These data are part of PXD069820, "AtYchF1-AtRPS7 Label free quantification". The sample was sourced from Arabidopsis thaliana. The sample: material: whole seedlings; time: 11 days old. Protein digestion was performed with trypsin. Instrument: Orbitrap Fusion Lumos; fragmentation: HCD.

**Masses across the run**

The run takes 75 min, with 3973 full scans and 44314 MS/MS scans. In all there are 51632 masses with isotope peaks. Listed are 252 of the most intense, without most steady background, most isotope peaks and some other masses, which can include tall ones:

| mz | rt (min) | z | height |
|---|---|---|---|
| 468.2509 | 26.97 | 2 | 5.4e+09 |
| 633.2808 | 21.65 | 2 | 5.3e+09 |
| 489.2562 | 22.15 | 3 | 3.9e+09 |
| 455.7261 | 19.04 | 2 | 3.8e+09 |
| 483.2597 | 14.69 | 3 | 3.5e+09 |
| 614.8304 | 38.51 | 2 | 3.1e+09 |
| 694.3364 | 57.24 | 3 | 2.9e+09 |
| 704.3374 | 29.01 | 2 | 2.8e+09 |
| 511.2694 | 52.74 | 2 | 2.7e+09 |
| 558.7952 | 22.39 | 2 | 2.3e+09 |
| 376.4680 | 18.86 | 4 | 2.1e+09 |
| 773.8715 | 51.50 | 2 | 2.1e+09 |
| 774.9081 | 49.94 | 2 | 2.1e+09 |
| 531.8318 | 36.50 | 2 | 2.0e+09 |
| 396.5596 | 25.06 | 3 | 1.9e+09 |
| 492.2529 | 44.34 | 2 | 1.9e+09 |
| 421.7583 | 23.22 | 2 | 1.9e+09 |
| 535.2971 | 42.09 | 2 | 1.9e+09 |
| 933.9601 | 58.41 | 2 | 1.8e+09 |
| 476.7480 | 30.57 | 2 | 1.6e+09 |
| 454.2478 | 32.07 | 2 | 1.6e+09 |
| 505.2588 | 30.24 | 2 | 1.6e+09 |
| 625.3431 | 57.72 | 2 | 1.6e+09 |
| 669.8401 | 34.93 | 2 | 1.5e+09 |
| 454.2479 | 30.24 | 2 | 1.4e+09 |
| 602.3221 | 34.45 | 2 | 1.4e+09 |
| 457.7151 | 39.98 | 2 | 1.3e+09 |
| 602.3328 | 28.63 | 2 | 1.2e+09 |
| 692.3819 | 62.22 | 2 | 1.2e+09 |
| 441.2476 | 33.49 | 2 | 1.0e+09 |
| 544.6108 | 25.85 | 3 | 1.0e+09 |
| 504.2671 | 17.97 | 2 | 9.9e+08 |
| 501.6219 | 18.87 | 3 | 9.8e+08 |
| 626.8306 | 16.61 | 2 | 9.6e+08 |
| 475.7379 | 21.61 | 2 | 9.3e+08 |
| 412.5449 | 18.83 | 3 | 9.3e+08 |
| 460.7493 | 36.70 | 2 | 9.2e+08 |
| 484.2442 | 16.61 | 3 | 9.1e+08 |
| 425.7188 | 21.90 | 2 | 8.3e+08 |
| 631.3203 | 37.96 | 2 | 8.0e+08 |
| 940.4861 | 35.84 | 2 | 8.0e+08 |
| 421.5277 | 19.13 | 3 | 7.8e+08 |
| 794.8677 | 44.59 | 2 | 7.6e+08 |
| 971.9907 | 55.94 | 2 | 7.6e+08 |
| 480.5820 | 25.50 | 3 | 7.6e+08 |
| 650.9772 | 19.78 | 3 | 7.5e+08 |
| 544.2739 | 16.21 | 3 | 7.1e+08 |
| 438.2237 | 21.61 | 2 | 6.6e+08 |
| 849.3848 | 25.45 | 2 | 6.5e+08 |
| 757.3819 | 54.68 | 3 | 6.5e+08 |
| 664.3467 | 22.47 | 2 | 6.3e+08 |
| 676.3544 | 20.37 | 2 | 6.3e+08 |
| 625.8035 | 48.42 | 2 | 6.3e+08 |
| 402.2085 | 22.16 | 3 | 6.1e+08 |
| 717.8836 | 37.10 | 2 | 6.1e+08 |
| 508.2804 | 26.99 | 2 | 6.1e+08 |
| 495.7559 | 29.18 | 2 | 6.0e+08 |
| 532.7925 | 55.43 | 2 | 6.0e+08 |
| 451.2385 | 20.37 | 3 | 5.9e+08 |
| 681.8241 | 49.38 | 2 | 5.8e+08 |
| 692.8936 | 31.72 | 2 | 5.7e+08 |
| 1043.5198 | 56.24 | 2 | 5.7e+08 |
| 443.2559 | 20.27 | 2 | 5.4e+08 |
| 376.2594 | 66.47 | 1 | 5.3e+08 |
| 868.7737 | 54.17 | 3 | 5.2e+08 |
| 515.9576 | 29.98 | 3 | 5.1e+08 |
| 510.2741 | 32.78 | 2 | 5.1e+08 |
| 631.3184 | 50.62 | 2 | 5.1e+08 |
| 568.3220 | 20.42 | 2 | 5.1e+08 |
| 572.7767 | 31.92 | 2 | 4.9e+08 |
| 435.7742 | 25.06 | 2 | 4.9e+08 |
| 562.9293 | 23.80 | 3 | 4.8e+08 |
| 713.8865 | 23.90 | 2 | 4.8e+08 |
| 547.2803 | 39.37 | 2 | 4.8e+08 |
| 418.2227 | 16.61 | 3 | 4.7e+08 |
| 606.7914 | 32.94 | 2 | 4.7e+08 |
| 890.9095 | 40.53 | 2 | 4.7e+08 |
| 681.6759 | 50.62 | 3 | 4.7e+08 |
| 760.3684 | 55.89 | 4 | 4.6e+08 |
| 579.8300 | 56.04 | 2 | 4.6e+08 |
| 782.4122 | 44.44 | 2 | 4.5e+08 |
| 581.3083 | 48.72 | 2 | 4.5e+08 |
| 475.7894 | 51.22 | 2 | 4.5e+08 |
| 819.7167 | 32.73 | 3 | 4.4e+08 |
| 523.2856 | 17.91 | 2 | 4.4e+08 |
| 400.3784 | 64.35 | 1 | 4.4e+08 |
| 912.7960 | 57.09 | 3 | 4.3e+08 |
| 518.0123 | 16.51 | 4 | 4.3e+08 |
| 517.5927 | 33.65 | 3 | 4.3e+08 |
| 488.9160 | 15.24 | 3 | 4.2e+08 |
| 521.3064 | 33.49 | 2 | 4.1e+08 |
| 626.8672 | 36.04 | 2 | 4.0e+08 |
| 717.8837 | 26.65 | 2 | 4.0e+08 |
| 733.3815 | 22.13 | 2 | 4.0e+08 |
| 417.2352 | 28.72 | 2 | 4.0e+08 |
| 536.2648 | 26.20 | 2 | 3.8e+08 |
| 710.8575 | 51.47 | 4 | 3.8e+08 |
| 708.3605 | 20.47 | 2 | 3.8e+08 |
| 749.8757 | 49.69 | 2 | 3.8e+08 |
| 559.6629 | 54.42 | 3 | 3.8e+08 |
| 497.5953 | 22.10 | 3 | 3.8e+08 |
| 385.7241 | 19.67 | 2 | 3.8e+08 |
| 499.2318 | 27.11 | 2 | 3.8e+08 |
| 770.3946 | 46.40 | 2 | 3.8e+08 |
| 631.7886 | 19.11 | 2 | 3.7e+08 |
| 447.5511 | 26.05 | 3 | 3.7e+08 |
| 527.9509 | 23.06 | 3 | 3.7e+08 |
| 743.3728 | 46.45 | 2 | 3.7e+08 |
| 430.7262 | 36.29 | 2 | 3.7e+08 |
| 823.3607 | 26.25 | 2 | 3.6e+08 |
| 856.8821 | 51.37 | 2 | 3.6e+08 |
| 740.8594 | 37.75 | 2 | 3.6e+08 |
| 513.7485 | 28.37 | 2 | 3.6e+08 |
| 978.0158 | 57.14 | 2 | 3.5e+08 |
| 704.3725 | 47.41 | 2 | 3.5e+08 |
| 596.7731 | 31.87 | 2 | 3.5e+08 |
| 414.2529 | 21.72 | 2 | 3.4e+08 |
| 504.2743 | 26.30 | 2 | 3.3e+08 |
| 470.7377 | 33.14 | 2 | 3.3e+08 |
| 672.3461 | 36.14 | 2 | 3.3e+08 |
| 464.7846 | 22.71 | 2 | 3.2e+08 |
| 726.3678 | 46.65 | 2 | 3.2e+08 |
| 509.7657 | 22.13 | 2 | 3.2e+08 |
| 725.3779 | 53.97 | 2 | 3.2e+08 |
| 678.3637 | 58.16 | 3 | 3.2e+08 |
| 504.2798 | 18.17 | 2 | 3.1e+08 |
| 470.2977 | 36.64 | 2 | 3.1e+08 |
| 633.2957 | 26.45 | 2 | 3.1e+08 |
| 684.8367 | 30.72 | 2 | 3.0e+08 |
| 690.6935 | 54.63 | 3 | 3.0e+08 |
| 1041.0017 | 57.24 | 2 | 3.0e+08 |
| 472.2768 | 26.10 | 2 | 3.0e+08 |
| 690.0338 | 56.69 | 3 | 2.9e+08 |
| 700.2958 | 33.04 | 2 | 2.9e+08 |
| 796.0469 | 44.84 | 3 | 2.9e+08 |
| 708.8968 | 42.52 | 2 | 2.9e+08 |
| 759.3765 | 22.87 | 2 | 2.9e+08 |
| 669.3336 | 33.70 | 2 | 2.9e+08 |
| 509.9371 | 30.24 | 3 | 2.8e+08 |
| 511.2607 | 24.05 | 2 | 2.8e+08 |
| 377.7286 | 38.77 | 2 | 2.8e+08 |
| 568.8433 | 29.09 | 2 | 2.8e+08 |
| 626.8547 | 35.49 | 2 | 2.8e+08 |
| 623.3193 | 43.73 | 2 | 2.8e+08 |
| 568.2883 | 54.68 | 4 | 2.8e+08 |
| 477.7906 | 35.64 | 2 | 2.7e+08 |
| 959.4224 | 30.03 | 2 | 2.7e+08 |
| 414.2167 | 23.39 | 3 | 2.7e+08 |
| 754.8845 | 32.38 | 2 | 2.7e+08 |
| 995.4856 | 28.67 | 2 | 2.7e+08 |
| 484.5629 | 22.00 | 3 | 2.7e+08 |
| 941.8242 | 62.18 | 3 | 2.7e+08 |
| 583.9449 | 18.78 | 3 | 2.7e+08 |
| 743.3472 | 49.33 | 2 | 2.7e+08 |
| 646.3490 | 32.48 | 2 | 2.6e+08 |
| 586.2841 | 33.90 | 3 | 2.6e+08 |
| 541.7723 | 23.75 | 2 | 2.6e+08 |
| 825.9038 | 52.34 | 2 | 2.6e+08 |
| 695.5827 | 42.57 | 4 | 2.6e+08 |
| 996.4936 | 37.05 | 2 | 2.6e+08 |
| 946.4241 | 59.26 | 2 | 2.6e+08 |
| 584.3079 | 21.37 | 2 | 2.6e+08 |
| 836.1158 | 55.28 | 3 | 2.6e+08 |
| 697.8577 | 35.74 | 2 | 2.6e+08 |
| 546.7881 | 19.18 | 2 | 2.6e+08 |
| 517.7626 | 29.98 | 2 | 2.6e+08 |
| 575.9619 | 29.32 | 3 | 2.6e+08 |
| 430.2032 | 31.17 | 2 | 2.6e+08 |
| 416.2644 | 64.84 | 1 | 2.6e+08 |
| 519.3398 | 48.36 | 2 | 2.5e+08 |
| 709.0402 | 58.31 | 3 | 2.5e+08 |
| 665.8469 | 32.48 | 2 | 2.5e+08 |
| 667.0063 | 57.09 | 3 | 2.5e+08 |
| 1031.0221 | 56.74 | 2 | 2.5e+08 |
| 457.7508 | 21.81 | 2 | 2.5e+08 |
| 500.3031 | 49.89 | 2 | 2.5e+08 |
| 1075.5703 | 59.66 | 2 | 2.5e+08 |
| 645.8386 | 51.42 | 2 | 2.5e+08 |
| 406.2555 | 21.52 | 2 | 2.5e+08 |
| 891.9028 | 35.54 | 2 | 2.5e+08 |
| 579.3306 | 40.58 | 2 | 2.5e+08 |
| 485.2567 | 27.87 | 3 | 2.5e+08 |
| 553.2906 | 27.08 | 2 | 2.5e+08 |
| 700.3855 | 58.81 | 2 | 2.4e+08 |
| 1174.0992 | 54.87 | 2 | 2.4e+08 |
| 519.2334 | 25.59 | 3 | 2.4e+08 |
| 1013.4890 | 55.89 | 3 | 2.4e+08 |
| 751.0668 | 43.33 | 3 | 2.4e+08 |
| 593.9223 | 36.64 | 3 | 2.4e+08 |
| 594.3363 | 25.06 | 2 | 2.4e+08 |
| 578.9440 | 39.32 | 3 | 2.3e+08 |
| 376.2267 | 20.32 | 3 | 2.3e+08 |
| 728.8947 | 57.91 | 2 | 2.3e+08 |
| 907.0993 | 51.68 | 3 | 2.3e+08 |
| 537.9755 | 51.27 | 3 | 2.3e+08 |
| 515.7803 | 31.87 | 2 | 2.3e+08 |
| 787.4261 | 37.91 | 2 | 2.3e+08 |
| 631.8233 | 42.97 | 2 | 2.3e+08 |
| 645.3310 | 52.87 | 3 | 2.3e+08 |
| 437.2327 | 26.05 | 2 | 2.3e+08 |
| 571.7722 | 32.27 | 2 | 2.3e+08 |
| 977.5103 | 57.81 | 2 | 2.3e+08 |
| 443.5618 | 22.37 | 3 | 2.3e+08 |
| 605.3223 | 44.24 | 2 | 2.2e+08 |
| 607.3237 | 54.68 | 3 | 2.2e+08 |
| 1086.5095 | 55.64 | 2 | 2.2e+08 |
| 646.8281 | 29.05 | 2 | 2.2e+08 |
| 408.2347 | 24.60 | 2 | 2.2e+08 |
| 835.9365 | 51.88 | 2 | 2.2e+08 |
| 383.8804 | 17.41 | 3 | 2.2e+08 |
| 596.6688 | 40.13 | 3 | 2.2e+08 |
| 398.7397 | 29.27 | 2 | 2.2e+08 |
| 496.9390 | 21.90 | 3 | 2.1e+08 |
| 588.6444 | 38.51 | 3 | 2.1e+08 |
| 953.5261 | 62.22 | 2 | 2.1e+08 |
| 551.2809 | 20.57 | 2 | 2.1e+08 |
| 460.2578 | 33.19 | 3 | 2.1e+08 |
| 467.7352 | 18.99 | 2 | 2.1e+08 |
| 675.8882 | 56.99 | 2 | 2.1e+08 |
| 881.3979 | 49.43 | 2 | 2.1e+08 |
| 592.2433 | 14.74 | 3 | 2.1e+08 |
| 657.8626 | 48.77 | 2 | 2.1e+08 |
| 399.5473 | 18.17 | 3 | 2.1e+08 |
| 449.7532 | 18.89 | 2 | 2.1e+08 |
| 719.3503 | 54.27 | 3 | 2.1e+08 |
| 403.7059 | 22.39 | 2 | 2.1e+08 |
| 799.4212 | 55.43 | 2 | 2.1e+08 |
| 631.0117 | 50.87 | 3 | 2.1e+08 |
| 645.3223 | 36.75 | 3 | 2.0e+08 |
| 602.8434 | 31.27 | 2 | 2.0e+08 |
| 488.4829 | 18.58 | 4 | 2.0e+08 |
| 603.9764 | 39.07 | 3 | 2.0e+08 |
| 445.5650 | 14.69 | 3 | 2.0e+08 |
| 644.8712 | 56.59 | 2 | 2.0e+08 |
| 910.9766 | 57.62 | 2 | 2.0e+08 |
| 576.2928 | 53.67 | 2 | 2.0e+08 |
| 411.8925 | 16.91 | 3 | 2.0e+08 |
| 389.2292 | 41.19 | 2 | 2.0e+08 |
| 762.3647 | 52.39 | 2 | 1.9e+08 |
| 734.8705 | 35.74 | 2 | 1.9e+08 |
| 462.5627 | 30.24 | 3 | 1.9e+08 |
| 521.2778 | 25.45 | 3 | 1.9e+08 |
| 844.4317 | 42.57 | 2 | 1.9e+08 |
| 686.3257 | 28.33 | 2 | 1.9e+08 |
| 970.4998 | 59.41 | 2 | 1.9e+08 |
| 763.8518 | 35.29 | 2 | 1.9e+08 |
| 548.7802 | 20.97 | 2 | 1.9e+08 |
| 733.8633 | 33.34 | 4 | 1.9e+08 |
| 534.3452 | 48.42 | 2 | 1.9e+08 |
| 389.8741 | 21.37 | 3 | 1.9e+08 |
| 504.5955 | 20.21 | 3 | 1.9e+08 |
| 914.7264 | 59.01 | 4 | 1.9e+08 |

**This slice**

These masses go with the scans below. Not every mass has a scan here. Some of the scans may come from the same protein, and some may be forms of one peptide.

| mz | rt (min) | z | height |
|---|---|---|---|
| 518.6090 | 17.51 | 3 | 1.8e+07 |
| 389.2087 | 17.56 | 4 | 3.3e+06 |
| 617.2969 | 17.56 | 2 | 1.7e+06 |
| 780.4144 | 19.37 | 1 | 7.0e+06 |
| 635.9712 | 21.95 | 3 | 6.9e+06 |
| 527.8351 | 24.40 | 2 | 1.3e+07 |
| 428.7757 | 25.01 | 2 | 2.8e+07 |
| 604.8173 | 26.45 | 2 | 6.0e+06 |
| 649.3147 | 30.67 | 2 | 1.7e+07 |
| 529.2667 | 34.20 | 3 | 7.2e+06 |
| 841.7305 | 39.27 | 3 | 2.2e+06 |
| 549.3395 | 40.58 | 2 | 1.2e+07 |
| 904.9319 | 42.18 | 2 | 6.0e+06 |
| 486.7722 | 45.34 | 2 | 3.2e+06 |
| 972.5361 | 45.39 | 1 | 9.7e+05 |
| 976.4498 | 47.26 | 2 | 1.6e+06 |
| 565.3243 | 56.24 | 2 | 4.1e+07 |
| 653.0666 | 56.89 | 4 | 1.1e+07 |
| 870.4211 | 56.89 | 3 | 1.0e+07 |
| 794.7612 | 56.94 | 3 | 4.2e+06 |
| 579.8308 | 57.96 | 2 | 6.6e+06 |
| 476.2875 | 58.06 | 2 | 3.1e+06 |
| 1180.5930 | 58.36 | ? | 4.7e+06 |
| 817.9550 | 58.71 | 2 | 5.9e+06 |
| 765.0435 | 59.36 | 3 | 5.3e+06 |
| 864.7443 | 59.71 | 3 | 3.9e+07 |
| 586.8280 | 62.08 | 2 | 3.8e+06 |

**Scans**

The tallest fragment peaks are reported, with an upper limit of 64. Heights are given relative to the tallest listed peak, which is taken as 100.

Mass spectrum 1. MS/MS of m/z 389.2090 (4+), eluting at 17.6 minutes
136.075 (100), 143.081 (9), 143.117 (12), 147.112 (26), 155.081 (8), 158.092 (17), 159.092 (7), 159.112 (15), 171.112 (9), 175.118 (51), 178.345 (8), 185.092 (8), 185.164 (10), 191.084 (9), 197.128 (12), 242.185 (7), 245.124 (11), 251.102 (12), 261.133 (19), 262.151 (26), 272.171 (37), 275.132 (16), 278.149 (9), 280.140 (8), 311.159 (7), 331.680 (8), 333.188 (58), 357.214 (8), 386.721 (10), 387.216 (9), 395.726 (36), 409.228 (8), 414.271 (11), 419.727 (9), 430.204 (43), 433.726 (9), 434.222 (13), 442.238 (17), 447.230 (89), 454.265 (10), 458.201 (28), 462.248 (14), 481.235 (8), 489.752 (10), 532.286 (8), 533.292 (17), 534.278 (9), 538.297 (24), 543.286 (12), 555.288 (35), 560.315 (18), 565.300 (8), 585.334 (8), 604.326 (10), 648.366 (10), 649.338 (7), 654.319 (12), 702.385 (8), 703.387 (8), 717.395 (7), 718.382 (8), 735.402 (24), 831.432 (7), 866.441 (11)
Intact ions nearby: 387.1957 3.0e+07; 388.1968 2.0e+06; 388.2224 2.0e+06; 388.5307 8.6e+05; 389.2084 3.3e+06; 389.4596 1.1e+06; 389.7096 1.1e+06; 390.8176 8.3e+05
Assigned peaks:
136.075	imm. Y
158.092	y1-NH3+
175.118	y1+
242.185	KI internal
245.124	y2-NH3+
251.102	YS internal
262.151	y2+
333.188	y3+
357.214	KID internal
430.204	y4-NH3+
433.726	b7++
447.230	y4+
543.286	y5-NH3+
560.315	y5+
648.366	b5+
717.395	b6-H2O+
718.382	b6-NH3+
735.402	b6+
866.441	b7+
Interpretation: KKIDYSMQLNASR
Probability: 99%
Source protein: V-type proton ATPase subunit E1 (VHA-E1, Q39258) (or a close relative)

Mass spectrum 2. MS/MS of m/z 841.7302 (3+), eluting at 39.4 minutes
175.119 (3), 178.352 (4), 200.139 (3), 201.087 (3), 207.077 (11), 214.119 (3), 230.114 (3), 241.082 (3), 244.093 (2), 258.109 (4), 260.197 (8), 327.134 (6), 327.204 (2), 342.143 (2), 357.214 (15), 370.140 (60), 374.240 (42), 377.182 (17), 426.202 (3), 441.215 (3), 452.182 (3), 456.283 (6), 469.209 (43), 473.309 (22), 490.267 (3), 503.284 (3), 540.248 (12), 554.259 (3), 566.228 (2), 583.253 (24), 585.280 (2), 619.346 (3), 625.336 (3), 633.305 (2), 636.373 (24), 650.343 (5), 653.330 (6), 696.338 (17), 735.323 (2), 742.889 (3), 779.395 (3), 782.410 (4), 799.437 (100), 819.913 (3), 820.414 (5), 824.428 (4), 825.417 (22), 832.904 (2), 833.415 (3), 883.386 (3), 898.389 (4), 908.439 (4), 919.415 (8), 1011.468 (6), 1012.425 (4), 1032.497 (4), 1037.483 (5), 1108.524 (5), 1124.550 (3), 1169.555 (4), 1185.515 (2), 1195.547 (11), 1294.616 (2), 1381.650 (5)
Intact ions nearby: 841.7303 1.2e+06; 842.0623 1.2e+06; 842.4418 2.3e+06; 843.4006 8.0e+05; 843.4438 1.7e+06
Assigned peaks:
230.114	a2+
241.082	b2-NH3+
258.109	b2+
503.284	y4+
779.395	y6+
883.386	b8-NH3+
908.439	y7+
1012.425	b9-NH3+
1037.483	y8+
1108.524	y9+
1195.547	y10+
1294.616	y11+
1381.650	y12+
Interpretation: QEAEEKANEISVSAEEEFNIEK
Probability: 90%
Source protein: V-type proton ATPase subunit E1 (VHA-E1, Q39258)

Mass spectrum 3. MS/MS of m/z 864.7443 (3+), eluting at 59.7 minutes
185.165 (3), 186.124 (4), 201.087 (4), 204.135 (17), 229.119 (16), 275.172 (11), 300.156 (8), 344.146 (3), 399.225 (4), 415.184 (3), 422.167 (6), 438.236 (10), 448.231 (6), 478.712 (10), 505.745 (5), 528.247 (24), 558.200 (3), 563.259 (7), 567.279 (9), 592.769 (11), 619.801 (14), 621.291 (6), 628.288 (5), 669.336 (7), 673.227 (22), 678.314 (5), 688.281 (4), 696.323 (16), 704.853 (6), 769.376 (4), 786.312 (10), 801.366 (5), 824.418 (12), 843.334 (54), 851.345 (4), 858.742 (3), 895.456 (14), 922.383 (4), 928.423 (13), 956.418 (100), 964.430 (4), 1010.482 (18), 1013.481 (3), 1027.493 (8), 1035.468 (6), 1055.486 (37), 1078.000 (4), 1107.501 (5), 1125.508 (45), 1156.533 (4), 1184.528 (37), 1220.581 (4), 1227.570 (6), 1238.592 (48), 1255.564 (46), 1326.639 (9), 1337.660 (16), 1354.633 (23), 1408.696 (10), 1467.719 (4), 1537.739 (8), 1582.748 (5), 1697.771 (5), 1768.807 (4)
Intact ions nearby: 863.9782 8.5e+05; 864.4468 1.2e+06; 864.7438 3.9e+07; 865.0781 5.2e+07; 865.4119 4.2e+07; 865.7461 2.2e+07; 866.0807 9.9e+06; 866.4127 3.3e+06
Assigned peaks:
186.124	y2-H2O+
201.087	EA internal
204.135	y2+
229.119	DL internal
275.172	y3+
300.156	VEA internal
344.146	LDD internal
399.225	DLGL internal
415.184	EDLG internal
422.167	b7++
438.236	y4+
448.231	y8++
478.712	b8++
505.745	y9++
528.247	b9++
558.200	b4+
563.259	y10++
567.279	y5+
592.769	b10++
619.801	y11++
628.288	b11++
669.336	y12++
673.227	b5+
678.314	y6-H2O+
696.323	y6+
704.853	y13++
769.376	y14++
786.312	b6+
824.418	y7+
843.334	b7+
858.742	precursor-H2O+++
895.456	y8+
928.423	a8+
956.418	b8+
1010.482	y9+
1013.481	b18++
1027.493	a9+
1055.486	b9+
1078.000	b19++
1107.501	y10-H2O+
1125.508	y10+
1156.533	a10+
1184.528	b10+
1220.581	y11-H2O+
1227.570	a11+
1238.592	y11+
1255.564	b11+
1326.639	a12+
1337.660	y12+
1354.633	b12+
1408.696	y13+
1467.719	b13+
1537.739	y14+
1582.748	b14+
1697.771	b15+
1768.807	b16+
Interpretation: C(+39.99)REEDLGLVEAVLDDAKEEYAGK
Probability: 70%
Source protein: V-type proton ATPase subunit E1 (VHA-E1, Q39258), if the peptide is right

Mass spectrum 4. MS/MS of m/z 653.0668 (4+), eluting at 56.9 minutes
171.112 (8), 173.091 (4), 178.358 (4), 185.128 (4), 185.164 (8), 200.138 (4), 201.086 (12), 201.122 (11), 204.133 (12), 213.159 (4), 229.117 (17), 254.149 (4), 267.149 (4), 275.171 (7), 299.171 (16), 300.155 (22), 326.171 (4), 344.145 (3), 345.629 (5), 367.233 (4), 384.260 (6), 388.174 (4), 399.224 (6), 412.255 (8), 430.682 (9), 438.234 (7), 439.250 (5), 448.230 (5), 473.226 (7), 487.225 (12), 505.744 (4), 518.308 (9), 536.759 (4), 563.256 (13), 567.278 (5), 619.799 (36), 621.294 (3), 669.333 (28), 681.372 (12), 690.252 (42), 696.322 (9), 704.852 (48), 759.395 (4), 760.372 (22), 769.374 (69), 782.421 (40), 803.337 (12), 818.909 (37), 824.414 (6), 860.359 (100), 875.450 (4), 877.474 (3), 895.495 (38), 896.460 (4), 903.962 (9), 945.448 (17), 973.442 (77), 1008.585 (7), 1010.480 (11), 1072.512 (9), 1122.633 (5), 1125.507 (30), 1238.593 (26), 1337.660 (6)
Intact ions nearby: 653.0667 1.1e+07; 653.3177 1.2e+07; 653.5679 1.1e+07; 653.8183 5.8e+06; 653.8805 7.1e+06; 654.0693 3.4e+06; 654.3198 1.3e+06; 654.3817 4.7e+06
Assigned peaks:
171.112	LG internal
173.091	EA-CO internal
185.164	LV-CO internal
200.138	AK internal
201.086	EA internal
201.122	DL-CO internal
204.133	y2+
213.159	LV internal
229.117	DL internal
275.171	y3+
300.155	VEA internal
344.145	LDD internal
345.629	b5++
399.224	DLGL internal
430.682	b7++
438.234	y4+
448.230	y8++
487.225	b8++
505.744	y9++
536.759	b9++
563.256	y10++
567.278	y5+
619.799	y11++
669.333	y12++
690.252	b5+
696.322	y6+
704.852	y13++
760.372	y14-H2O++
769.374	y14++
803.337	b6+
818.909	y15++
824.414	y7+
860.359	b7+
875.450	y16++
903.962	y17++
945.448	a8+
973.442	b8+
1010.480	y9+
1072.512	b9+
1125.507	y10+
1238.593	y11+
1337.660	y12+
Interpretation: C(+57.02)REEDLGLVEAVLDDAKEEYAGK
Probability: 99%
Source protein: V-type proton ATPase subunit E1 (VHA-E1, Q39258)

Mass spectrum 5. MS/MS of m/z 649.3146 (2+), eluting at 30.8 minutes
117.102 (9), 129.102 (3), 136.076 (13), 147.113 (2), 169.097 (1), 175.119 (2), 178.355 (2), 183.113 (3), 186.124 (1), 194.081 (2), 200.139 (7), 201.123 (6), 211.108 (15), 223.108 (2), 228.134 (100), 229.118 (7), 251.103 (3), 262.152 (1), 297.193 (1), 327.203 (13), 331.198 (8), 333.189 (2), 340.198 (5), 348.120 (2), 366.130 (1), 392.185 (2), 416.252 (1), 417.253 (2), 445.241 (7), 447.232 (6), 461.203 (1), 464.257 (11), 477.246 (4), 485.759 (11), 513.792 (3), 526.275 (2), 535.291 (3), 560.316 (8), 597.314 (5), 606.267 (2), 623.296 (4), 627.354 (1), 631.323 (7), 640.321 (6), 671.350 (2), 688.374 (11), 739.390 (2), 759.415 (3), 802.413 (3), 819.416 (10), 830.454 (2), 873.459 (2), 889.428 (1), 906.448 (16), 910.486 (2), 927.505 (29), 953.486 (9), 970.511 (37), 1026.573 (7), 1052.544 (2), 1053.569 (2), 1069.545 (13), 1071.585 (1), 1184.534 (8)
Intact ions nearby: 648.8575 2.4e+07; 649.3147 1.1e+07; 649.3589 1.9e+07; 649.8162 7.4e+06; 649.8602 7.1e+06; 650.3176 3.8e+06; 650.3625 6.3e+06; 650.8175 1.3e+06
Relative to scan 1, this peptide measures about 256.19 Da lighter. The peaks in common include that scan's y1+, y2+, y3+, y4+ and y5+. Moved by the same mass: that scan's b5+ to 392.185 (b3+ here).
Assigned peaks:
136.076	imm. Y
175.119	y1+
201.123	a2+
211.108	b2-H2O+
229.118	b2+
262.152	y2+
333.189	y3+
348.120	DYS-H2O internal
366.130	DYS internal
392.185	b3+
447.232	y4+
461.203	b4-H2O+
560.316	y5+
671.350	y6-NH3+
688.374	y6+
819.416	y7+
889.428	y8-NH3+
906.448	y8+
1184.534	y10+
Interpretation: IDYSMQLNASR
Probability: 99%
Source protein: V-type proton ATPase subunit E1 (VHA-E1, Q39258) (or a close relative)

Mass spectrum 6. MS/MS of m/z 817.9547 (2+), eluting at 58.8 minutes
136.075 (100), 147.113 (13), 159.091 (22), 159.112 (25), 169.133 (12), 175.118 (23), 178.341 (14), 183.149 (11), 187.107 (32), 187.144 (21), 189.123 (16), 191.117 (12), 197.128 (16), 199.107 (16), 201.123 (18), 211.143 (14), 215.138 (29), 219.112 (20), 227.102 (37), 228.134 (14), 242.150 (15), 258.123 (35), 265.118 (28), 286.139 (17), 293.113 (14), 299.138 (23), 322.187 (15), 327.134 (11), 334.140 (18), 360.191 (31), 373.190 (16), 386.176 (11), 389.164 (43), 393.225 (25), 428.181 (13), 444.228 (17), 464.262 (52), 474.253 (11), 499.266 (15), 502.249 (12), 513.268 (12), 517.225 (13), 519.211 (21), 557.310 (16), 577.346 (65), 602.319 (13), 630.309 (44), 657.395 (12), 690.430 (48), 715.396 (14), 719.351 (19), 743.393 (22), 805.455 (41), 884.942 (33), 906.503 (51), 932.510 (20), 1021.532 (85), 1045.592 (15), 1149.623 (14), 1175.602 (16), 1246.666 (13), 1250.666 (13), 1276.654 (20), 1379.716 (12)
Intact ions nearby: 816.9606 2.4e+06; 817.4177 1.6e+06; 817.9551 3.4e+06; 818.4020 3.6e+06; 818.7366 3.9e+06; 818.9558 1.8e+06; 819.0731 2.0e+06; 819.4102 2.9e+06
Assigned peaks:
136.075	imm. Y
189.123	y2+
715.396	b13-NH3++
932.510	b8+
1045.592	b9+
1246.666	b11+
Interpretation: LKEYIDGLLNSISVA
Probability: 90%
Source protein: Thioredoxin X, chloroplastic (ATHX, Q8LD49)

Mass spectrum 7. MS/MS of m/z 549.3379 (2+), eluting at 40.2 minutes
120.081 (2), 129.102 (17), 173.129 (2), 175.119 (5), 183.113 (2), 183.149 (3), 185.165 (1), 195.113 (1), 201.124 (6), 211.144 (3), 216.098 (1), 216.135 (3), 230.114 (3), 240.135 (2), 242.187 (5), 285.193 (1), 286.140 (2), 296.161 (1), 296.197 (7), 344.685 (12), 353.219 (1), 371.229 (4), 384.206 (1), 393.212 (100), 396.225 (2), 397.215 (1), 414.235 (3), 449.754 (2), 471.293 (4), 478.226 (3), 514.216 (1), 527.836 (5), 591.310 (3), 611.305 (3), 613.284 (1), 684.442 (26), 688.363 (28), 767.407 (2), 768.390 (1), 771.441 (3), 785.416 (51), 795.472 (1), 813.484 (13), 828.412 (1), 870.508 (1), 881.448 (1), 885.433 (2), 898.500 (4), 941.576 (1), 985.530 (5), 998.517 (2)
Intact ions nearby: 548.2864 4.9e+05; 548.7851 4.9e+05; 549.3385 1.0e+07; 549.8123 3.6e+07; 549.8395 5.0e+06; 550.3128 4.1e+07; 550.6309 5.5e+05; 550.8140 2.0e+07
Assigned peaks:
129.102	a1+
175.119	y1+
285.193	b2+
396.225	b3-H2O+
414.235	b3+
471.293	y8++
684.442	y6+
795.472	y7-H2O+
813.484	y7+
941.576	y8+
Interpretation: (+43.01)-LKEPSVLLR
Probability: 85%
Source protein: V-type proton ATPase subunit E1 (VHA-E1, Q39258) (or a close relative)

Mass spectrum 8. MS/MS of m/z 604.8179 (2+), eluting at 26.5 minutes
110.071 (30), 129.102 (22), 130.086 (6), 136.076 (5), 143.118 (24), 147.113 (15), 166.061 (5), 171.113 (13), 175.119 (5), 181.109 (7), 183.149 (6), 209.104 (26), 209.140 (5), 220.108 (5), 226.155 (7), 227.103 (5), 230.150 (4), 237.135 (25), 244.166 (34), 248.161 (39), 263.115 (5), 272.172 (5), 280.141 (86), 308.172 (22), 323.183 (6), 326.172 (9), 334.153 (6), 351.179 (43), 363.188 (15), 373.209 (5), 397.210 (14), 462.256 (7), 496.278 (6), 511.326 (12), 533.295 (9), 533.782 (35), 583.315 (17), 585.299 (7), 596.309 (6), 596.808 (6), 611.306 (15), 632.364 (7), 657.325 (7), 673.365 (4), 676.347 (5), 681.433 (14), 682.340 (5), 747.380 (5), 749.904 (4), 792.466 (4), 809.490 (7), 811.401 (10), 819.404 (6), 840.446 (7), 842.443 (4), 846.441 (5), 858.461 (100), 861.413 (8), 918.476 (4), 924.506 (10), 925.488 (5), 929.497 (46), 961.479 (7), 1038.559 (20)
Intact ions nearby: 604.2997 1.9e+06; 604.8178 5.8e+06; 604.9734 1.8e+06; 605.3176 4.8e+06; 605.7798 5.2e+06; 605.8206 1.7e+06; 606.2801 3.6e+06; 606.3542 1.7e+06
Assigned peaks:
110.071	imm. H
129.102	y1-H2O+
130.086	y1-NH3+
143.118	VA-CO internal
147.113	y1+
171.113	VA internal
181.109	HA-CO internal
209.104	HA internal
227.103	PE internal
230.150	y2-H2O+
248.161	y2+
280.141	b2+
308.172	y6-NH3++
323.183	a3+
326.172	PEV internal
351.179	b3+
363.188	y3+
397.210	APEV internal
462.256	y4+
496.278	PEVAV internal
533.295	y5+
533.782	y10++
596.309	precursor-NH3++
596.808	precursor-NH3++ isotope
611.306	PEVAVD internal
632.364	y6+
676.347	b6+
747.380	b7+
840.446	y8-H2O+
858.461	y8+
929.497	y9+
961.479	b9+
Interpretation: (+43.01)-VHAPEVAVDTK
Probability: 85%
Source protein: V-type proton ATPase subunit E1 (VHA-E1, Q39258)

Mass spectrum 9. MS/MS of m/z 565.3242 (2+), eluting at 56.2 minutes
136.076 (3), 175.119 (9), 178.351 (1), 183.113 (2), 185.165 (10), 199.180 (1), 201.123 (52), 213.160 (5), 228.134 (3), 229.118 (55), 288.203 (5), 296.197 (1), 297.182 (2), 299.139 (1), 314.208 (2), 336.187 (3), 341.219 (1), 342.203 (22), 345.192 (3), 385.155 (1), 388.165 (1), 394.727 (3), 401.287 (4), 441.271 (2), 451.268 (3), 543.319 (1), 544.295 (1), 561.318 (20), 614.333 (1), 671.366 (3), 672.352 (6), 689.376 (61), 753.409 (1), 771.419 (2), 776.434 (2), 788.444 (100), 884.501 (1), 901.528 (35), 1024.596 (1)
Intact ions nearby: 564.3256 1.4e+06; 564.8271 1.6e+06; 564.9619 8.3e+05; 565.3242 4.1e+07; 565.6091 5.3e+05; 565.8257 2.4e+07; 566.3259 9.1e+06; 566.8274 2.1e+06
Assigned peaks:
175.119	y1+
185.165	IV-CO internal
201.123	a2+
213.160	IV internal
228.134	VQ internal
229.118	b2+
288.203	y2+
314.208	a3+
341.219	IVQ internal
342.203	b3+
345.192	y5++
388.165	VQC(+57.02) internal
394.727	y6++
401.287	y3+
441.271	b4+
451.268	y7++
544.295	y4-NH3+
561.318	y4+
672.352	y5-NH3+
689.376	y5+
771.419	y6-NH3+
788.444	y6+
884.501	y7-NH3+
901.528	y7+
Interpretation: DLIVQC(+57.02)LLR
Probability: 99%
Source protein: V-type proton ATPase subunit E1 (VHA-E1, Q39258) (or a close relative)

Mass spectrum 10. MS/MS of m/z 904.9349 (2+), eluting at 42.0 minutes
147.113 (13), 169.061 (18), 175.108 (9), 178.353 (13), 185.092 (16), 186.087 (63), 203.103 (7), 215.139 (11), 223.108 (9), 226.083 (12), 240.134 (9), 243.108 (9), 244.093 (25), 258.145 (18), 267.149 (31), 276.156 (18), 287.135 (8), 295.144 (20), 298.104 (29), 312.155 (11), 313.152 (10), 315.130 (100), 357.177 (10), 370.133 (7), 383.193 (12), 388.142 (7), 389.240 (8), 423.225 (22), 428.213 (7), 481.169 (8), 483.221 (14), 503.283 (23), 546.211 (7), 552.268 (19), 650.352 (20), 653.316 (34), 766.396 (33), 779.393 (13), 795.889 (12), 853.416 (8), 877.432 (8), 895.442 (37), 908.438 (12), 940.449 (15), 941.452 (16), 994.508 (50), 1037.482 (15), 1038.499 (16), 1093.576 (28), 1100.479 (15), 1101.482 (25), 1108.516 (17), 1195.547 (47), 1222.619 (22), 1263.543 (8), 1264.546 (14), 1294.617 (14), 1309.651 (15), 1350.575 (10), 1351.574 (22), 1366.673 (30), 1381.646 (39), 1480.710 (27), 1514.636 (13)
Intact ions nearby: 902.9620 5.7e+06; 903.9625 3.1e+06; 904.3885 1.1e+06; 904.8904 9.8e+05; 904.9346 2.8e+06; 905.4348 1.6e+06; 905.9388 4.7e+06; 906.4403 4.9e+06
Against scan 2, this peptide measures about 714.31 Da lighter. Shared peaks include scan 2's y4+, y6+, y7+, y8+, y9+, y10+, y11+ and y12+.
Assigned peaks:
147.113	y1+
169.061	b2-NH3+
186.087	b2+
258.145	y2-H2O+
276.156	y2+
287.135	a3+
298.104	b3-NH3+
315.130	b3+
357.177	NEI internal
389.240	y3+
428.213	b4+
503.283	y4+
650.352	y5+
779.393	y6+
908.438	y7+
1037.482	y8+
1108.516	y9+
1195.547	y10+
1294.617	y11+
1381.646	y12+
Interpretation: ANEISVSAEEEFNIEK
Probability: 99%
Source protein: V-type proton ATPase subunit E1 (VHA-E1, Q39258)

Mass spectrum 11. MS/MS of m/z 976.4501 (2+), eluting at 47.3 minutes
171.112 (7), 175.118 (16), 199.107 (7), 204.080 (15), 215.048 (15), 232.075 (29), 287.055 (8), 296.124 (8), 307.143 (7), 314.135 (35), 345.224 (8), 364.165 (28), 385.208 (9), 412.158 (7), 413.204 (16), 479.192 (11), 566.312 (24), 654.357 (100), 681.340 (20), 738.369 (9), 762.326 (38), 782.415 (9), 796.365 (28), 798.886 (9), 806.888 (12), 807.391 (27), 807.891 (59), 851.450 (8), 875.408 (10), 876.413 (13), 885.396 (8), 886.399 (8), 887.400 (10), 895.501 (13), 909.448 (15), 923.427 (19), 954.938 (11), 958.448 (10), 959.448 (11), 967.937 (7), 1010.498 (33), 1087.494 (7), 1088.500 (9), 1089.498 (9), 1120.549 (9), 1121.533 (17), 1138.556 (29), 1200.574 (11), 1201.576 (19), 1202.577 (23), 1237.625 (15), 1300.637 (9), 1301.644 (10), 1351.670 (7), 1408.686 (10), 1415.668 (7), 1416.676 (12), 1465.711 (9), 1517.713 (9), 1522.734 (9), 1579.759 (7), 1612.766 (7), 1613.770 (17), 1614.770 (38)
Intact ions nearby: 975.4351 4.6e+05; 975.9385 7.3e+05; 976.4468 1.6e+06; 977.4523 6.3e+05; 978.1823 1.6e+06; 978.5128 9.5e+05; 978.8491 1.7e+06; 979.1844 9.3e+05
Assigned peaks:
175.118	y1+
412.158	b7-H2O+
566.312	y4+
681.340	y5+
796.365	y6+
909.448	y7+
967.937	precursor-NH3++
1010.498	y8+
1120.549	y9-H2O+
1121.533	y9-NH3+
1138.556	y9+
1237.625	y10+
1351.670	y11+
1408.686	y12+
1465.711	y13+
1522.734	y14+
1579.759	y15+
Interpretation: SGGGGGGGGGNVQTIDDFMLR
Probability: 99%
Source protein: Nuclear speckle RNA-binding protein A (NSRA, A1A6K6)

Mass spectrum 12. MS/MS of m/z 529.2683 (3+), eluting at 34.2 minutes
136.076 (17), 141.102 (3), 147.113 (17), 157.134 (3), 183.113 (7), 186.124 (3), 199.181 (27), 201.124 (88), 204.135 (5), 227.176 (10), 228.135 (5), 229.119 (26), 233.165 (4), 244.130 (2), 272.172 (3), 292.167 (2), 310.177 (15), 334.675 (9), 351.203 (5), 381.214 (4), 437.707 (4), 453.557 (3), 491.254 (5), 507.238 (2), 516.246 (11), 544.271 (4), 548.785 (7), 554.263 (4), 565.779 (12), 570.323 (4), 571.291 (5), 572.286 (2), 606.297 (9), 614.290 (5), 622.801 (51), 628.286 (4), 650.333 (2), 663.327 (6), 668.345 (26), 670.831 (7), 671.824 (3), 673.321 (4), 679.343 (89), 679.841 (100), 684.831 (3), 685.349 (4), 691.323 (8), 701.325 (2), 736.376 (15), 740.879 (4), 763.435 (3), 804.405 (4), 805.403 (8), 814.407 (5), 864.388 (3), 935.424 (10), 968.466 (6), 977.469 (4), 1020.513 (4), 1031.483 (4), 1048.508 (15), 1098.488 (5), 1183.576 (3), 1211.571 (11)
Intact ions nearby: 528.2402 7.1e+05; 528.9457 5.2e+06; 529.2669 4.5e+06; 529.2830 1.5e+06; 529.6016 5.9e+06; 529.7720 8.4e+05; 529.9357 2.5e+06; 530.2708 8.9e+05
Assigned peaks:
136.076	imm. Y
147.113	y1+
199.181	LL-CO internal
201.124	a2+
227.176	LL internal
228.135	LN internal
229.119	b2+
292.167	y2-H2O+
310.177	y2+
381.214	y3+
507.238	y8-H2O++
516.246	y8++
565.779	y9++
614.290	y10-NH3++
622.801	y10++
670.831	y11-NH3++
673.321	y5+
679.343	y11++
679.841	y11++ isotope
1031.483	y8+
Interpretation: DLLNVSRDEYAYK
Probability: 99%
Source protein: V-type proton ATPase subunit E1 (VHA-E1, Q39258)

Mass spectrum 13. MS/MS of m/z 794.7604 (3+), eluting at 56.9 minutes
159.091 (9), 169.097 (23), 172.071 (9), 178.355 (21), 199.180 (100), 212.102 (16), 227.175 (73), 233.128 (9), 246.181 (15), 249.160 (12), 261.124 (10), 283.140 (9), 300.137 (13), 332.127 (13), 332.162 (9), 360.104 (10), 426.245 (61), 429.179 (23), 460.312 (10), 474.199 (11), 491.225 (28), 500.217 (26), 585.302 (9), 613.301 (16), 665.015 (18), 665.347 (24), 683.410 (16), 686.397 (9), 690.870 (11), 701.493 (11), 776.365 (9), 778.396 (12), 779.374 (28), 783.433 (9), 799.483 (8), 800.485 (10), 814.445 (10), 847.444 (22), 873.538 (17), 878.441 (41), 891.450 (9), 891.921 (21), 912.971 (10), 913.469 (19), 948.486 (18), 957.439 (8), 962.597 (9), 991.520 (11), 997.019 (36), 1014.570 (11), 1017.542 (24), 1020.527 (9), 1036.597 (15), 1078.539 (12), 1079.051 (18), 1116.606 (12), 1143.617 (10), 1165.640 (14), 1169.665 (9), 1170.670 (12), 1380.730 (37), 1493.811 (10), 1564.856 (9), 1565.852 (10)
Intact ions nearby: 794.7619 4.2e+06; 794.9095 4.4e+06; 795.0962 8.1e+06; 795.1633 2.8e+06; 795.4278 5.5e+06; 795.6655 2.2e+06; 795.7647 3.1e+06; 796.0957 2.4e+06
Assigned peaks:
199.180	a2+
227.175	b2+
246.181	y2+
300.137	PAM internal
332.127	AME internal
332.162	YPA internal
429.179	PAME internal
460.312	y4+
500.217	PAMEA internal
613.301	PAMEAL internal
665.015	y18+++
665.347	y18+++ isotope
690.870	y12++
701.493	y6+
799.483	y7-NH3+
847.444	y15++
873.538	y8+
912.971	y16++
913.469	y16++ isotope
948.486	y17++
997.019	y18++
1036.597	y9+
1078.539	y19++
1165.640	y10+
1380.730	y12+
1493.811	y13+
1564.856	y14+
1565.852	y14+ isotope
Interpretation: LIYPAMEALSQEYGDKLTIVK
Probability: 99%
Source protein: Thioredoxin X, chloroplastic (ATHX, Q8LD49)

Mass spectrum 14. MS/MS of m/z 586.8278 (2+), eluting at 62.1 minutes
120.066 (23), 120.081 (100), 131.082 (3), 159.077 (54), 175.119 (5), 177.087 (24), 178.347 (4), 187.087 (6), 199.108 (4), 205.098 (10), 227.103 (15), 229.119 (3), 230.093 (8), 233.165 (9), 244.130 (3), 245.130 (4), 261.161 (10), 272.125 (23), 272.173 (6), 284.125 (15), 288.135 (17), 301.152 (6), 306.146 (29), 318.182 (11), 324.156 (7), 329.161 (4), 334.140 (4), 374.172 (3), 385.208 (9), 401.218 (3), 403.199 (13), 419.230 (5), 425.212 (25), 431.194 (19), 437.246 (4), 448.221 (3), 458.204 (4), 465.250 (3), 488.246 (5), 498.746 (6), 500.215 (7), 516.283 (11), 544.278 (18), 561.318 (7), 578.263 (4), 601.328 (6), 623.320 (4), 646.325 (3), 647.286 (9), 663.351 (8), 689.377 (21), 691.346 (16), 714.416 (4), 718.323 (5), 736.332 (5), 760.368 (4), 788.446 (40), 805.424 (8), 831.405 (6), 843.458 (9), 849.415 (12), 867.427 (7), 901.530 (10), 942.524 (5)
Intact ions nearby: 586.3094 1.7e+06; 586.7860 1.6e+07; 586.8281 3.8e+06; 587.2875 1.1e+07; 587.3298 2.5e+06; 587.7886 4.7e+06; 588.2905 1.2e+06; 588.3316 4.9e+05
Compared with scan 9, the neutral mass is about 43.01 Da heavier. The peaks in common include scan 9's y1+, y4+, y5+, y6+ and y7+. Moved by the same mass: scan 9's b2+ to 272.125, b3+ to 385.208.
Assigned peaks:
175.119	y1+
244.130	a2+
272.125	b2+
385.208	b3+
561.318	y4+
689.377	y5+
788.446	y6+
901.530	y7+
Interpretation: (+43.01)-DLIVQC(+57.02)LLR
Probability: 75%
Source protein: V-type proton ATPase subunit E1 (VHA-E1, Q39258) (or a close relative), if the peptide is right

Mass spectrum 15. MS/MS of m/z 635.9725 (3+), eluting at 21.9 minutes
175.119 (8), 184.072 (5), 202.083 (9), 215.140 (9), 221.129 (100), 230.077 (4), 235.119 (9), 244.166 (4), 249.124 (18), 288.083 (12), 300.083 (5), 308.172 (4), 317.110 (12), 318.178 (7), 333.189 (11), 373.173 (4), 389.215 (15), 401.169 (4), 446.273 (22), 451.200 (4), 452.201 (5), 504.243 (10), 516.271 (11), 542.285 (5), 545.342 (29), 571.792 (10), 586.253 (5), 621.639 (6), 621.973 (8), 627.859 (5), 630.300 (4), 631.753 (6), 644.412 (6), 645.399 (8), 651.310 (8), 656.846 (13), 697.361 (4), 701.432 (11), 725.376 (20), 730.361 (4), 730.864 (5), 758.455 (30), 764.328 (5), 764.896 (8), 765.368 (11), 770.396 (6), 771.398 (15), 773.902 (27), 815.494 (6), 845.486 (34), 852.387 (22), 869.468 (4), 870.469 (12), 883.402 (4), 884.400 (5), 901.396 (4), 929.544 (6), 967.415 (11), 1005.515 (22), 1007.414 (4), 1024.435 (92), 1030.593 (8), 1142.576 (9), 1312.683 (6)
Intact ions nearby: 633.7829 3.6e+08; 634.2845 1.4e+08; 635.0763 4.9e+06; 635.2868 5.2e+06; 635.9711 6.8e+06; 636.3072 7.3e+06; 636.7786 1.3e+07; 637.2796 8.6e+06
Assigned peaks:
175.119	y1+
184.072	SGG-H2O internal
202.083	SGG internal
308.172	HGL internal
333.189	y3+
446.273	y4+
451.200	b8++
516.271	y15+++
542.285	PHGLH internal
545.342	y5+
571.792	y11++
630.300	precursor-NH3+++
631.753	b12++
644.412	y6+
656.846	y13++
701.432	y7+
725.376	y14++
758.455	y8+
764.328	b7+
764.896	y15-H2O++
773.902	y15++
845.486	y9+
901.396	b8+
1005.515	y10+
1142.576	y11+
1312.683	y13+
Interpretation: (+43.01)-SNDPHGLHC(+57.02)SGGVVLASR
Probability: 40%
Source protein: V-type proton ATPase subunit E1 (VHA-E1, Q39258), if the peptide is right

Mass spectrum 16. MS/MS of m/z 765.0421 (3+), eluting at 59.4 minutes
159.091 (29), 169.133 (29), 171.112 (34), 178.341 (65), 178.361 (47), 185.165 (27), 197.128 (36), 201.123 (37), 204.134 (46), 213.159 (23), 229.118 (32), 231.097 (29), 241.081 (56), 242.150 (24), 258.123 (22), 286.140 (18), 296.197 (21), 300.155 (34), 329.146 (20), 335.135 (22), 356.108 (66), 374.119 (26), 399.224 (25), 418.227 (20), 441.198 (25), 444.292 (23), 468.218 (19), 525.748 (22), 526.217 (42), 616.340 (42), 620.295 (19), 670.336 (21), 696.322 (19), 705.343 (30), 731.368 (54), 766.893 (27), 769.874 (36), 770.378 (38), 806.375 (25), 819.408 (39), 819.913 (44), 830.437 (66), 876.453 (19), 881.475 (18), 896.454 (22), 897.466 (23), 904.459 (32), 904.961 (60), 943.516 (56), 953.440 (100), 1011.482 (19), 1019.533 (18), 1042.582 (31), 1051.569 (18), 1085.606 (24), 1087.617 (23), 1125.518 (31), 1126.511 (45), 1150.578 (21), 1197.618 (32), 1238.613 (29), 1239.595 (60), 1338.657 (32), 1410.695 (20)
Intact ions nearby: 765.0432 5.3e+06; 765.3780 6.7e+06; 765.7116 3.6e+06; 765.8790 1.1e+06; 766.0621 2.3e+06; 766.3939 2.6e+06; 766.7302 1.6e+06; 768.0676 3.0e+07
Against scan 4, this peptide measures about 316.13 Da lighter. The peaks in common include scan 4's y2+, y6+, y10+ and y11+. Shifted by that mass: scan 4's b5+ to 374.119 (b3+ here).
Assigned peaks:
204.134	y2+
231.097	a2+
241.081	b2-H2O+
356.108	b3-H2O+
374.119	b3+
526.217	b5-H2O+
696.322	y6+
1125.518	y10+
1150.578	b11-H2O+
1238.613	y11+
Interpretation: EEDLGLVEAVLDDAKEEYAGK
Probability: 90%
Source protein: V-type proton ATPase subunit E1 (VHA-E1, Q39258)

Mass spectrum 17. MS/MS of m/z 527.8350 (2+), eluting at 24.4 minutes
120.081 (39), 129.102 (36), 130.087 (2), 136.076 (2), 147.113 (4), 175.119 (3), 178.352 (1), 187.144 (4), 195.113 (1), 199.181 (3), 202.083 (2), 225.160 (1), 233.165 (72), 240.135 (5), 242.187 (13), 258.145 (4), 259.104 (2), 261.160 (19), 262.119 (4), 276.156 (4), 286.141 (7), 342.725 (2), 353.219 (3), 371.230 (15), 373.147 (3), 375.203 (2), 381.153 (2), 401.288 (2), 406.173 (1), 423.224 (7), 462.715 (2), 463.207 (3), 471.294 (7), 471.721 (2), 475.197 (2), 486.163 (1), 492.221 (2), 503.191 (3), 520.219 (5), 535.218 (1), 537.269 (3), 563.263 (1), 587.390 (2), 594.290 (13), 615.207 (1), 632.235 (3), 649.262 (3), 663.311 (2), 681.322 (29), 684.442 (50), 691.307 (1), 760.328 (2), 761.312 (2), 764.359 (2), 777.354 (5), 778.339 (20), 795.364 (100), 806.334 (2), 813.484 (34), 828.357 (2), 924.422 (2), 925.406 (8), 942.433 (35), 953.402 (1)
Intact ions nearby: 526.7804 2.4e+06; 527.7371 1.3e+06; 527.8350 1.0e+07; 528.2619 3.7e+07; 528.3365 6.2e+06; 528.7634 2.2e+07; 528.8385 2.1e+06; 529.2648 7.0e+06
Compared with scan 7, the neutral mass is about 43.01 Da lighter. Shared peaks include that scan's y1+, y6+, y7+ and y8++. Shifted by that mass: that scan's b2+ to 242.187, b3+ to 371.230.
Assigned peaks:
175.119	y1+
225.160	b2-NH3+
242.187	b2+
342.725	y6++
353.219	b3-H2O+
371.230	b3+
401.288	y3+
471.294	y8++
587.390	y5+
684.442	y6+
813.484	y7+
Interpretation: LKEPSVLLR
Probability: 99%
Source protein: V-type proton ATPase subunit E1 (VHA-E1, Q39258) (or a close relative)
Likely co-fragmented peptide: LFNSGNFEK, 2+, precursor 528.26. Ions: y1+ 147.113, b2+ 261.160, y2+ 276.156, b3+ 375.203, y3+ 423.224, y4+ 537.269, y5+ 594.290, y6+ 681.322, y7+ 795.364, y8+ 942.433

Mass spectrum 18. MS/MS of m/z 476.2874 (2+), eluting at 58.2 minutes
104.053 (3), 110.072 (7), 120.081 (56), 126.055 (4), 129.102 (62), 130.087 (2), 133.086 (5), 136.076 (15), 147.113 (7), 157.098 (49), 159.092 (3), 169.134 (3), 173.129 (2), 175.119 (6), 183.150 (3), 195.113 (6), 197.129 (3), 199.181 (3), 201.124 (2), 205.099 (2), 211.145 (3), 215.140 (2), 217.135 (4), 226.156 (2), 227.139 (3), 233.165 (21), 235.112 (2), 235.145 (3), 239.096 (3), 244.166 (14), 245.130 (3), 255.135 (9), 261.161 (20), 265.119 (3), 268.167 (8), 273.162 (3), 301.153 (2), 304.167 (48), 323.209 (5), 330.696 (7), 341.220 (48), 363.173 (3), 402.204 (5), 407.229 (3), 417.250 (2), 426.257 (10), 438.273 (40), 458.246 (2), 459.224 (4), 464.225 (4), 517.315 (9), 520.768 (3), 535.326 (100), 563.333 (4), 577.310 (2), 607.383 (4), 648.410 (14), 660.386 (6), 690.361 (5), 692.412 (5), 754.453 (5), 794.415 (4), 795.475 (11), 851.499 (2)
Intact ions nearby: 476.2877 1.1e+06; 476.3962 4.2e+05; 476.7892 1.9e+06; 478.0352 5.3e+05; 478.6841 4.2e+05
Assigned peaks:
120.081	imm. F
129.102	a1+
130.087	y1-NH3+
147.113	y1+
157.098	b1+
183.150	LP-CO internal
195.113	PP internal
211.145	LP internal
226.156	y2-H2O+
227.139	y2-NH3+
233.165	FL-CO internal
244.166	y2+
261.161	FL internal
268.167	y5++
304.167	b2+
323.209	y3-H2O+
341.220	y3+
417.250	b3+
438.273	y4+
535.326	y5+
648.410	y6+
795.475	y7+
Interpretation: (+43.01)-IFLPPPPK
Probability: 90%
Source protein: V-type proton ATPase subunit E1 (VHA-E1, Q39258)

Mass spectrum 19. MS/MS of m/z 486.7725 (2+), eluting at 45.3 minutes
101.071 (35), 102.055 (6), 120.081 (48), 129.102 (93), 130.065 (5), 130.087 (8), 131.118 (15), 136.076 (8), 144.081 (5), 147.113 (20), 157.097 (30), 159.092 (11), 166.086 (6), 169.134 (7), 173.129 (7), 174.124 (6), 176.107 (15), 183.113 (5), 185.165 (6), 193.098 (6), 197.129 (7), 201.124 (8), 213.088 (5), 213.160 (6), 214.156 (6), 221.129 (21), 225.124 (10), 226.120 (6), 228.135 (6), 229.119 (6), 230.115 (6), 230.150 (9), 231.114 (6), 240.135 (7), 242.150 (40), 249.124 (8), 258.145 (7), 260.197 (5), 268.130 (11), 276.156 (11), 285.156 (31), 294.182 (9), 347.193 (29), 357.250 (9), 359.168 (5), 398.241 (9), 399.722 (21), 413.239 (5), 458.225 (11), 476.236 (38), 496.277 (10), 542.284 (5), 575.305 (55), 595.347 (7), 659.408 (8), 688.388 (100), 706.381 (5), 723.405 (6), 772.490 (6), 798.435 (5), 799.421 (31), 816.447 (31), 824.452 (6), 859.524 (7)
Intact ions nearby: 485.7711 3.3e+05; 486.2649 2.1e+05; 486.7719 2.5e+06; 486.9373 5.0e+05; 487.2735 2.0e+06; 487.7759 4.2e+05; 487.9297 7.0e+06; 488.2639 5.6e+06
Assigned peaks:
101.071	imm. Q
102.055	imm. E
129.102	a1+
130.087	y1-NH3+
147.113	y1+
157.097	b1+
185.165	LV-CO internal
201.124	VE-CO internal
213.160	LV internal
214.156	QL-CO internal
229.119	VE internal
242.150	QL internal
258.145	y2-H2O+
268.130	b2-NH3+
276.156	y2+
285.156	b2+
347.193	y3+
398.241	b3+
399.722	y7-H2O++
413.239	LVEA internal
458.225	y4-H2O+
476.236	y4+
575.305	y5+
688.388	y6+
798.435	y7-H2O+
799.421	y7-NH3+
816.447	y7+
Interpretation: (+43.01)-LQLVEAEK
Probability: 90%
Source protein: V-type proton ATPase subunit E1 (VHA-E1, Q39258) (or a close relative)

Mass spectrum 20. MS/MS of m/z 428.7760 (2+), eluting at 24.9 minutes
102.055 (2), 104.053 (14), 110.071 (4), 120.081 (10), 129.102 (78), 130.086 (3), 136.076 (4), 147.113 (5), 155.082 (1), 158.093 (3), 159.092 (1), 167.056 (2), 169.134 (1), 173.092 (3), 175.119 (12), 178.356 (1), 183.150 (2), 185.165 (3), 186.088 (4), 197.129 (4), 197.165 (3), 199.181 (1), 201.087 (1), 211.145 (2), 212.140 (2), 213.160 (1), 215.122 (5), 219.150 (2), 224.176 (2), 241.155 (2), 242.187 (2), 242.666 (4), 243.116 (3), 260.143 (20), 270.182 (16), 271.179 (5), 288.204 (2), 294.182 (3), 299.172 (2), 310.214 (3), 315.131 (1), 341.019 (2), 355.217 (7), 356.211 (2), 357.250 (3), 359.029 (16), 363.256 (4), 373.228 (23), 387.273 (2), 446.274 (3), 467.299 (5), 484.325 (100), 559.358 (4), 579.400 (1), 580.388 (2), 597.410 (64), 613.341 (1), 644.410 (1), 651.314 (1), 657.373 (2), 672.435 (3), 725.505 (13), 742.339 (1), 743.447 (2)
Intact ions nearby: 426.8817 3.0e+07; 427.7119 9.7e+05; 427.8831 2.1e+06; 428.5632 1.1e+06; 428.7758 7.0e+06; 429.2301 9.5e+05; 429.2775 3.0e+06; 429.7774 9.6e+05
Assigned peaks:
104.053	imm. M
158.093	y1-NH3+
169.134	PV-CO internal
175.119	y1+
183.150	LP-CO internal
185.165	VI-CO internal
197.129	PV internal
211.145	LP internal
213.160	VI internal
242.187	KL internal
242.666	y4++
243.116	b2-NH3+
260.143	b2+
271.179	y2-NH3+
288.204	y2+
310.214	LPV internal
355.217	b3-H2O+
363.256	y6++
373.228	b3+
387.273	y3+
467.299	y4-NH3+
484.325	y4+
580.388	y5-NH3+
597.410	y5+
725.505	y6+
Interpretation: MKLPVIR
Probability: 99%
Source protein: V-type proton ATPase subunit E1 (VHA-E1, Q39258)

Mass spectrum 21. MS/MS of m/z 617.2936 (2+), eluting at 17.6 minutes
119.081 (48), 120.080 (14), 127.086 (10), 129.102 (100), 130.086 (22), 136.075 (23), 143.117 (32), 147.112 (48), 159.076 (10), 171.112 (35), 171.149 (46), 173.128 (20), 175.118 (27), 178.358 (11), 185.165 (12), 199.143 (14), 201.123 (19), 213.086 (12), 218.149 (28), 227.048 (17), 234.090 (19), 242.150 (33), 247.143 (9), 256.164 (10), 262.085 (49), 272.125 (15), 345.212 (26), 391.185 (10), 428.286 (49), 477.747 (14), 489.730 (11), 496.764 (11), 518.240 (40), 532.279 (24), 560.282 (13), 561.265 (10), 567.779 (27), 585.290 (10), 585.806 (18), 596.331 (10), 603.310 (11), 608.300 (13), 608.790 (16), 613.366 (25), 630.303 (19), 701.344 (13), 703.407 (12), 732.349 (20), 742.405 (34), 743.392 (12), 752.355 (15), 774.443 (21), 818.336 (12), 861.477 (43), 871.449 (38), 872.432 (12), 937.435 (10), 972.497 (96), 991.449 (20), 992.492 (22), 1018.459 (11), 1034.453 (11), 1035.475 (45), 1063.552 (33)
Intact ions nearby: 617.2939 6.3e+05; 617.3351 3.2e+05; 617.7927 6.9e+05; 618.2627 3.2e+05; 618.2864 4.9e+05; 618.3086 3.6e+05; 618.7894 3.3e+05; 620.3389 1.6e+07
Assigned peaks:
129.102	y1-H2O+
130.086	y1-NH3+
147.112	y1+
201.123	y2-NH3+
218.149	y2+
234.090	a2+
262.085	b2+
428.286	y4+
477.747	y9-H2O++
613.366	y6+
742.405	y7+
871.449	y8+
972.497	y9+
Interpretation: TC(+57.02)TEEANPLAK
Probability: 99%
Source protein: At5g12410 (At5g12410, Q94CK1)

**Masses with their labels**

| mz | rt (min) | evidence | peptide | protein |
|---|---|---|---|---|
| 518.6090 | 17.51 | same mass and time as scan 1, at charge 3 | KKIDYSMQLNASR | VHA-E1 (or a close relative) |
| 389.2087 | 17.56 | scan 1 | KKIDYSMQLNASR | VHA-E1 (or a close relative) |
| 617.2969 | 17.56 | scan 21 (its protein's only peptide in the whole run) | TC(+57.02)TEEANPLAK | At5g12410 (Q94CK1) (rests on one peptide) |
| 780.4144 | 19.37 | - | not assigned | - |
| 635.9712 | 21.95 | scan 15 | (+43.01)-SNDPHGLHC(+57.02)SGGVVLASR (only a guess) | VHA-E1, if the peptide is right |
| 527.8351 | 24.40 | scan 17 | LKEPSVLLR | VHA-E1 (or a close relative) |
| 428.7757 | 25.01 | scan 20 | MKLPVIR | VHA-E1 |
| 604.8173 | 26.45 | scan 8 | (+43.01)-VHAPEVAVDTK | VHA-E1 |
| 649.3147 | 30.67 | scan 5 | IDYSMQLNASR | VHA-E1 (or a close relative) |
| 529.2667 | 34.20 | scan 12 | DLLNVSRDEYAYK | VHA-E1 |
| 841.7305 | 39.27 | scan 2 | QEAEEKANEISVSAEEEFNIEK | VHA-E1 |
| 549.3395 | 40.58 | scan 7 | (+43.01)-LKEPSVLLR | VHA-E1 (or a close relative) |
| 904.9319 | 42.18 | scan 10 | ANEISVSAEEEFNIEK | VHA-E1 |
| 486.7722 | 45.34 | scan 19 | (+43.01)-LQLVEAEK | VHA-E1 (or a close relative) |
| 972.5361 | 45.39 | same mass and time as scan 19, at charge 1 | (+43.01)-LQLVEAEK | VHA-E1 (or a close relative) |
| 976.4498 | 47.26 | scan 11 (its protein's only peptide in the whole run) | SGGGGGGGGGNVQTIDDFMLR | NSRA (rests on one peptide) |
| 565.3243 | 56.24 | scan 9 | DLIVQC(+57.02)LLR | VHA-E1 (or a close relative) |
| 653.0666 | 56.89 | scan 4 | C(+57.02)REEDLGLVEAVLDDAKEEYAGK | VHA-E1 |
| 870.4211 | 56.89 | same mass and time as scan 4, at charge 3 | C(+57.02)REEDLGLVEAVLDDAKEEYAGK | VHA-E1 |
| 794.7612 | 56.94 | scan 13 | LIYPAMEALSQEYGDKLTIVK | ATHX |
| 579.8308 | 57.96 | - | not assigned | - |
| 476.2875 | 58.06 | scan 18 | (+43.01)-IFLPPPPK | VHA-E1 |
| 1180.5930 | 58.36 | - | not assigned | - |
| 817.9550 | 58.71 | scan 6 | LKEYIDGLLNSISVA | ATHX |
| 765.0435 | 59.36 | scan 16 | EEDLGLVEAVLDDAKEEYAGK | VHA-E1 |
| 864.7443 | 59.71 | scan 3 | C(+39.99)REEDLGLVEAVLDDAKEEYAGK (uncertain) | VHA-E1, if the peptide is right |
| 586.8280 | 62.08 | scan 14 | (+43.01)-DLIVQC(+57.02)LLR (uncertain) | VHA-E1 (or a close relative), if the peptide is right |

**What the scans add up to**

- Scans 1, 2, 4, 5, 7, 8, 9, 10, 12, 16, 17, 18, 19 and 20: 13 peptides of V-type proton ATPase subunit E1 (VHA-E1, Q39258). These scans cover residues 19-48, 66-78, 99-111, 116-156, 159-177 and 215-221 of its 230 residues. 5 of the peptides could also come from a close relative. Scans 3, 14 and 15 may belong here too.
- Scans 6 and 13: 2 peptides of Thioredoxin X, chloroplastic (ATHX, Q8LD49). These scans cover residues 104-124 and 168-182 of its 182 residues.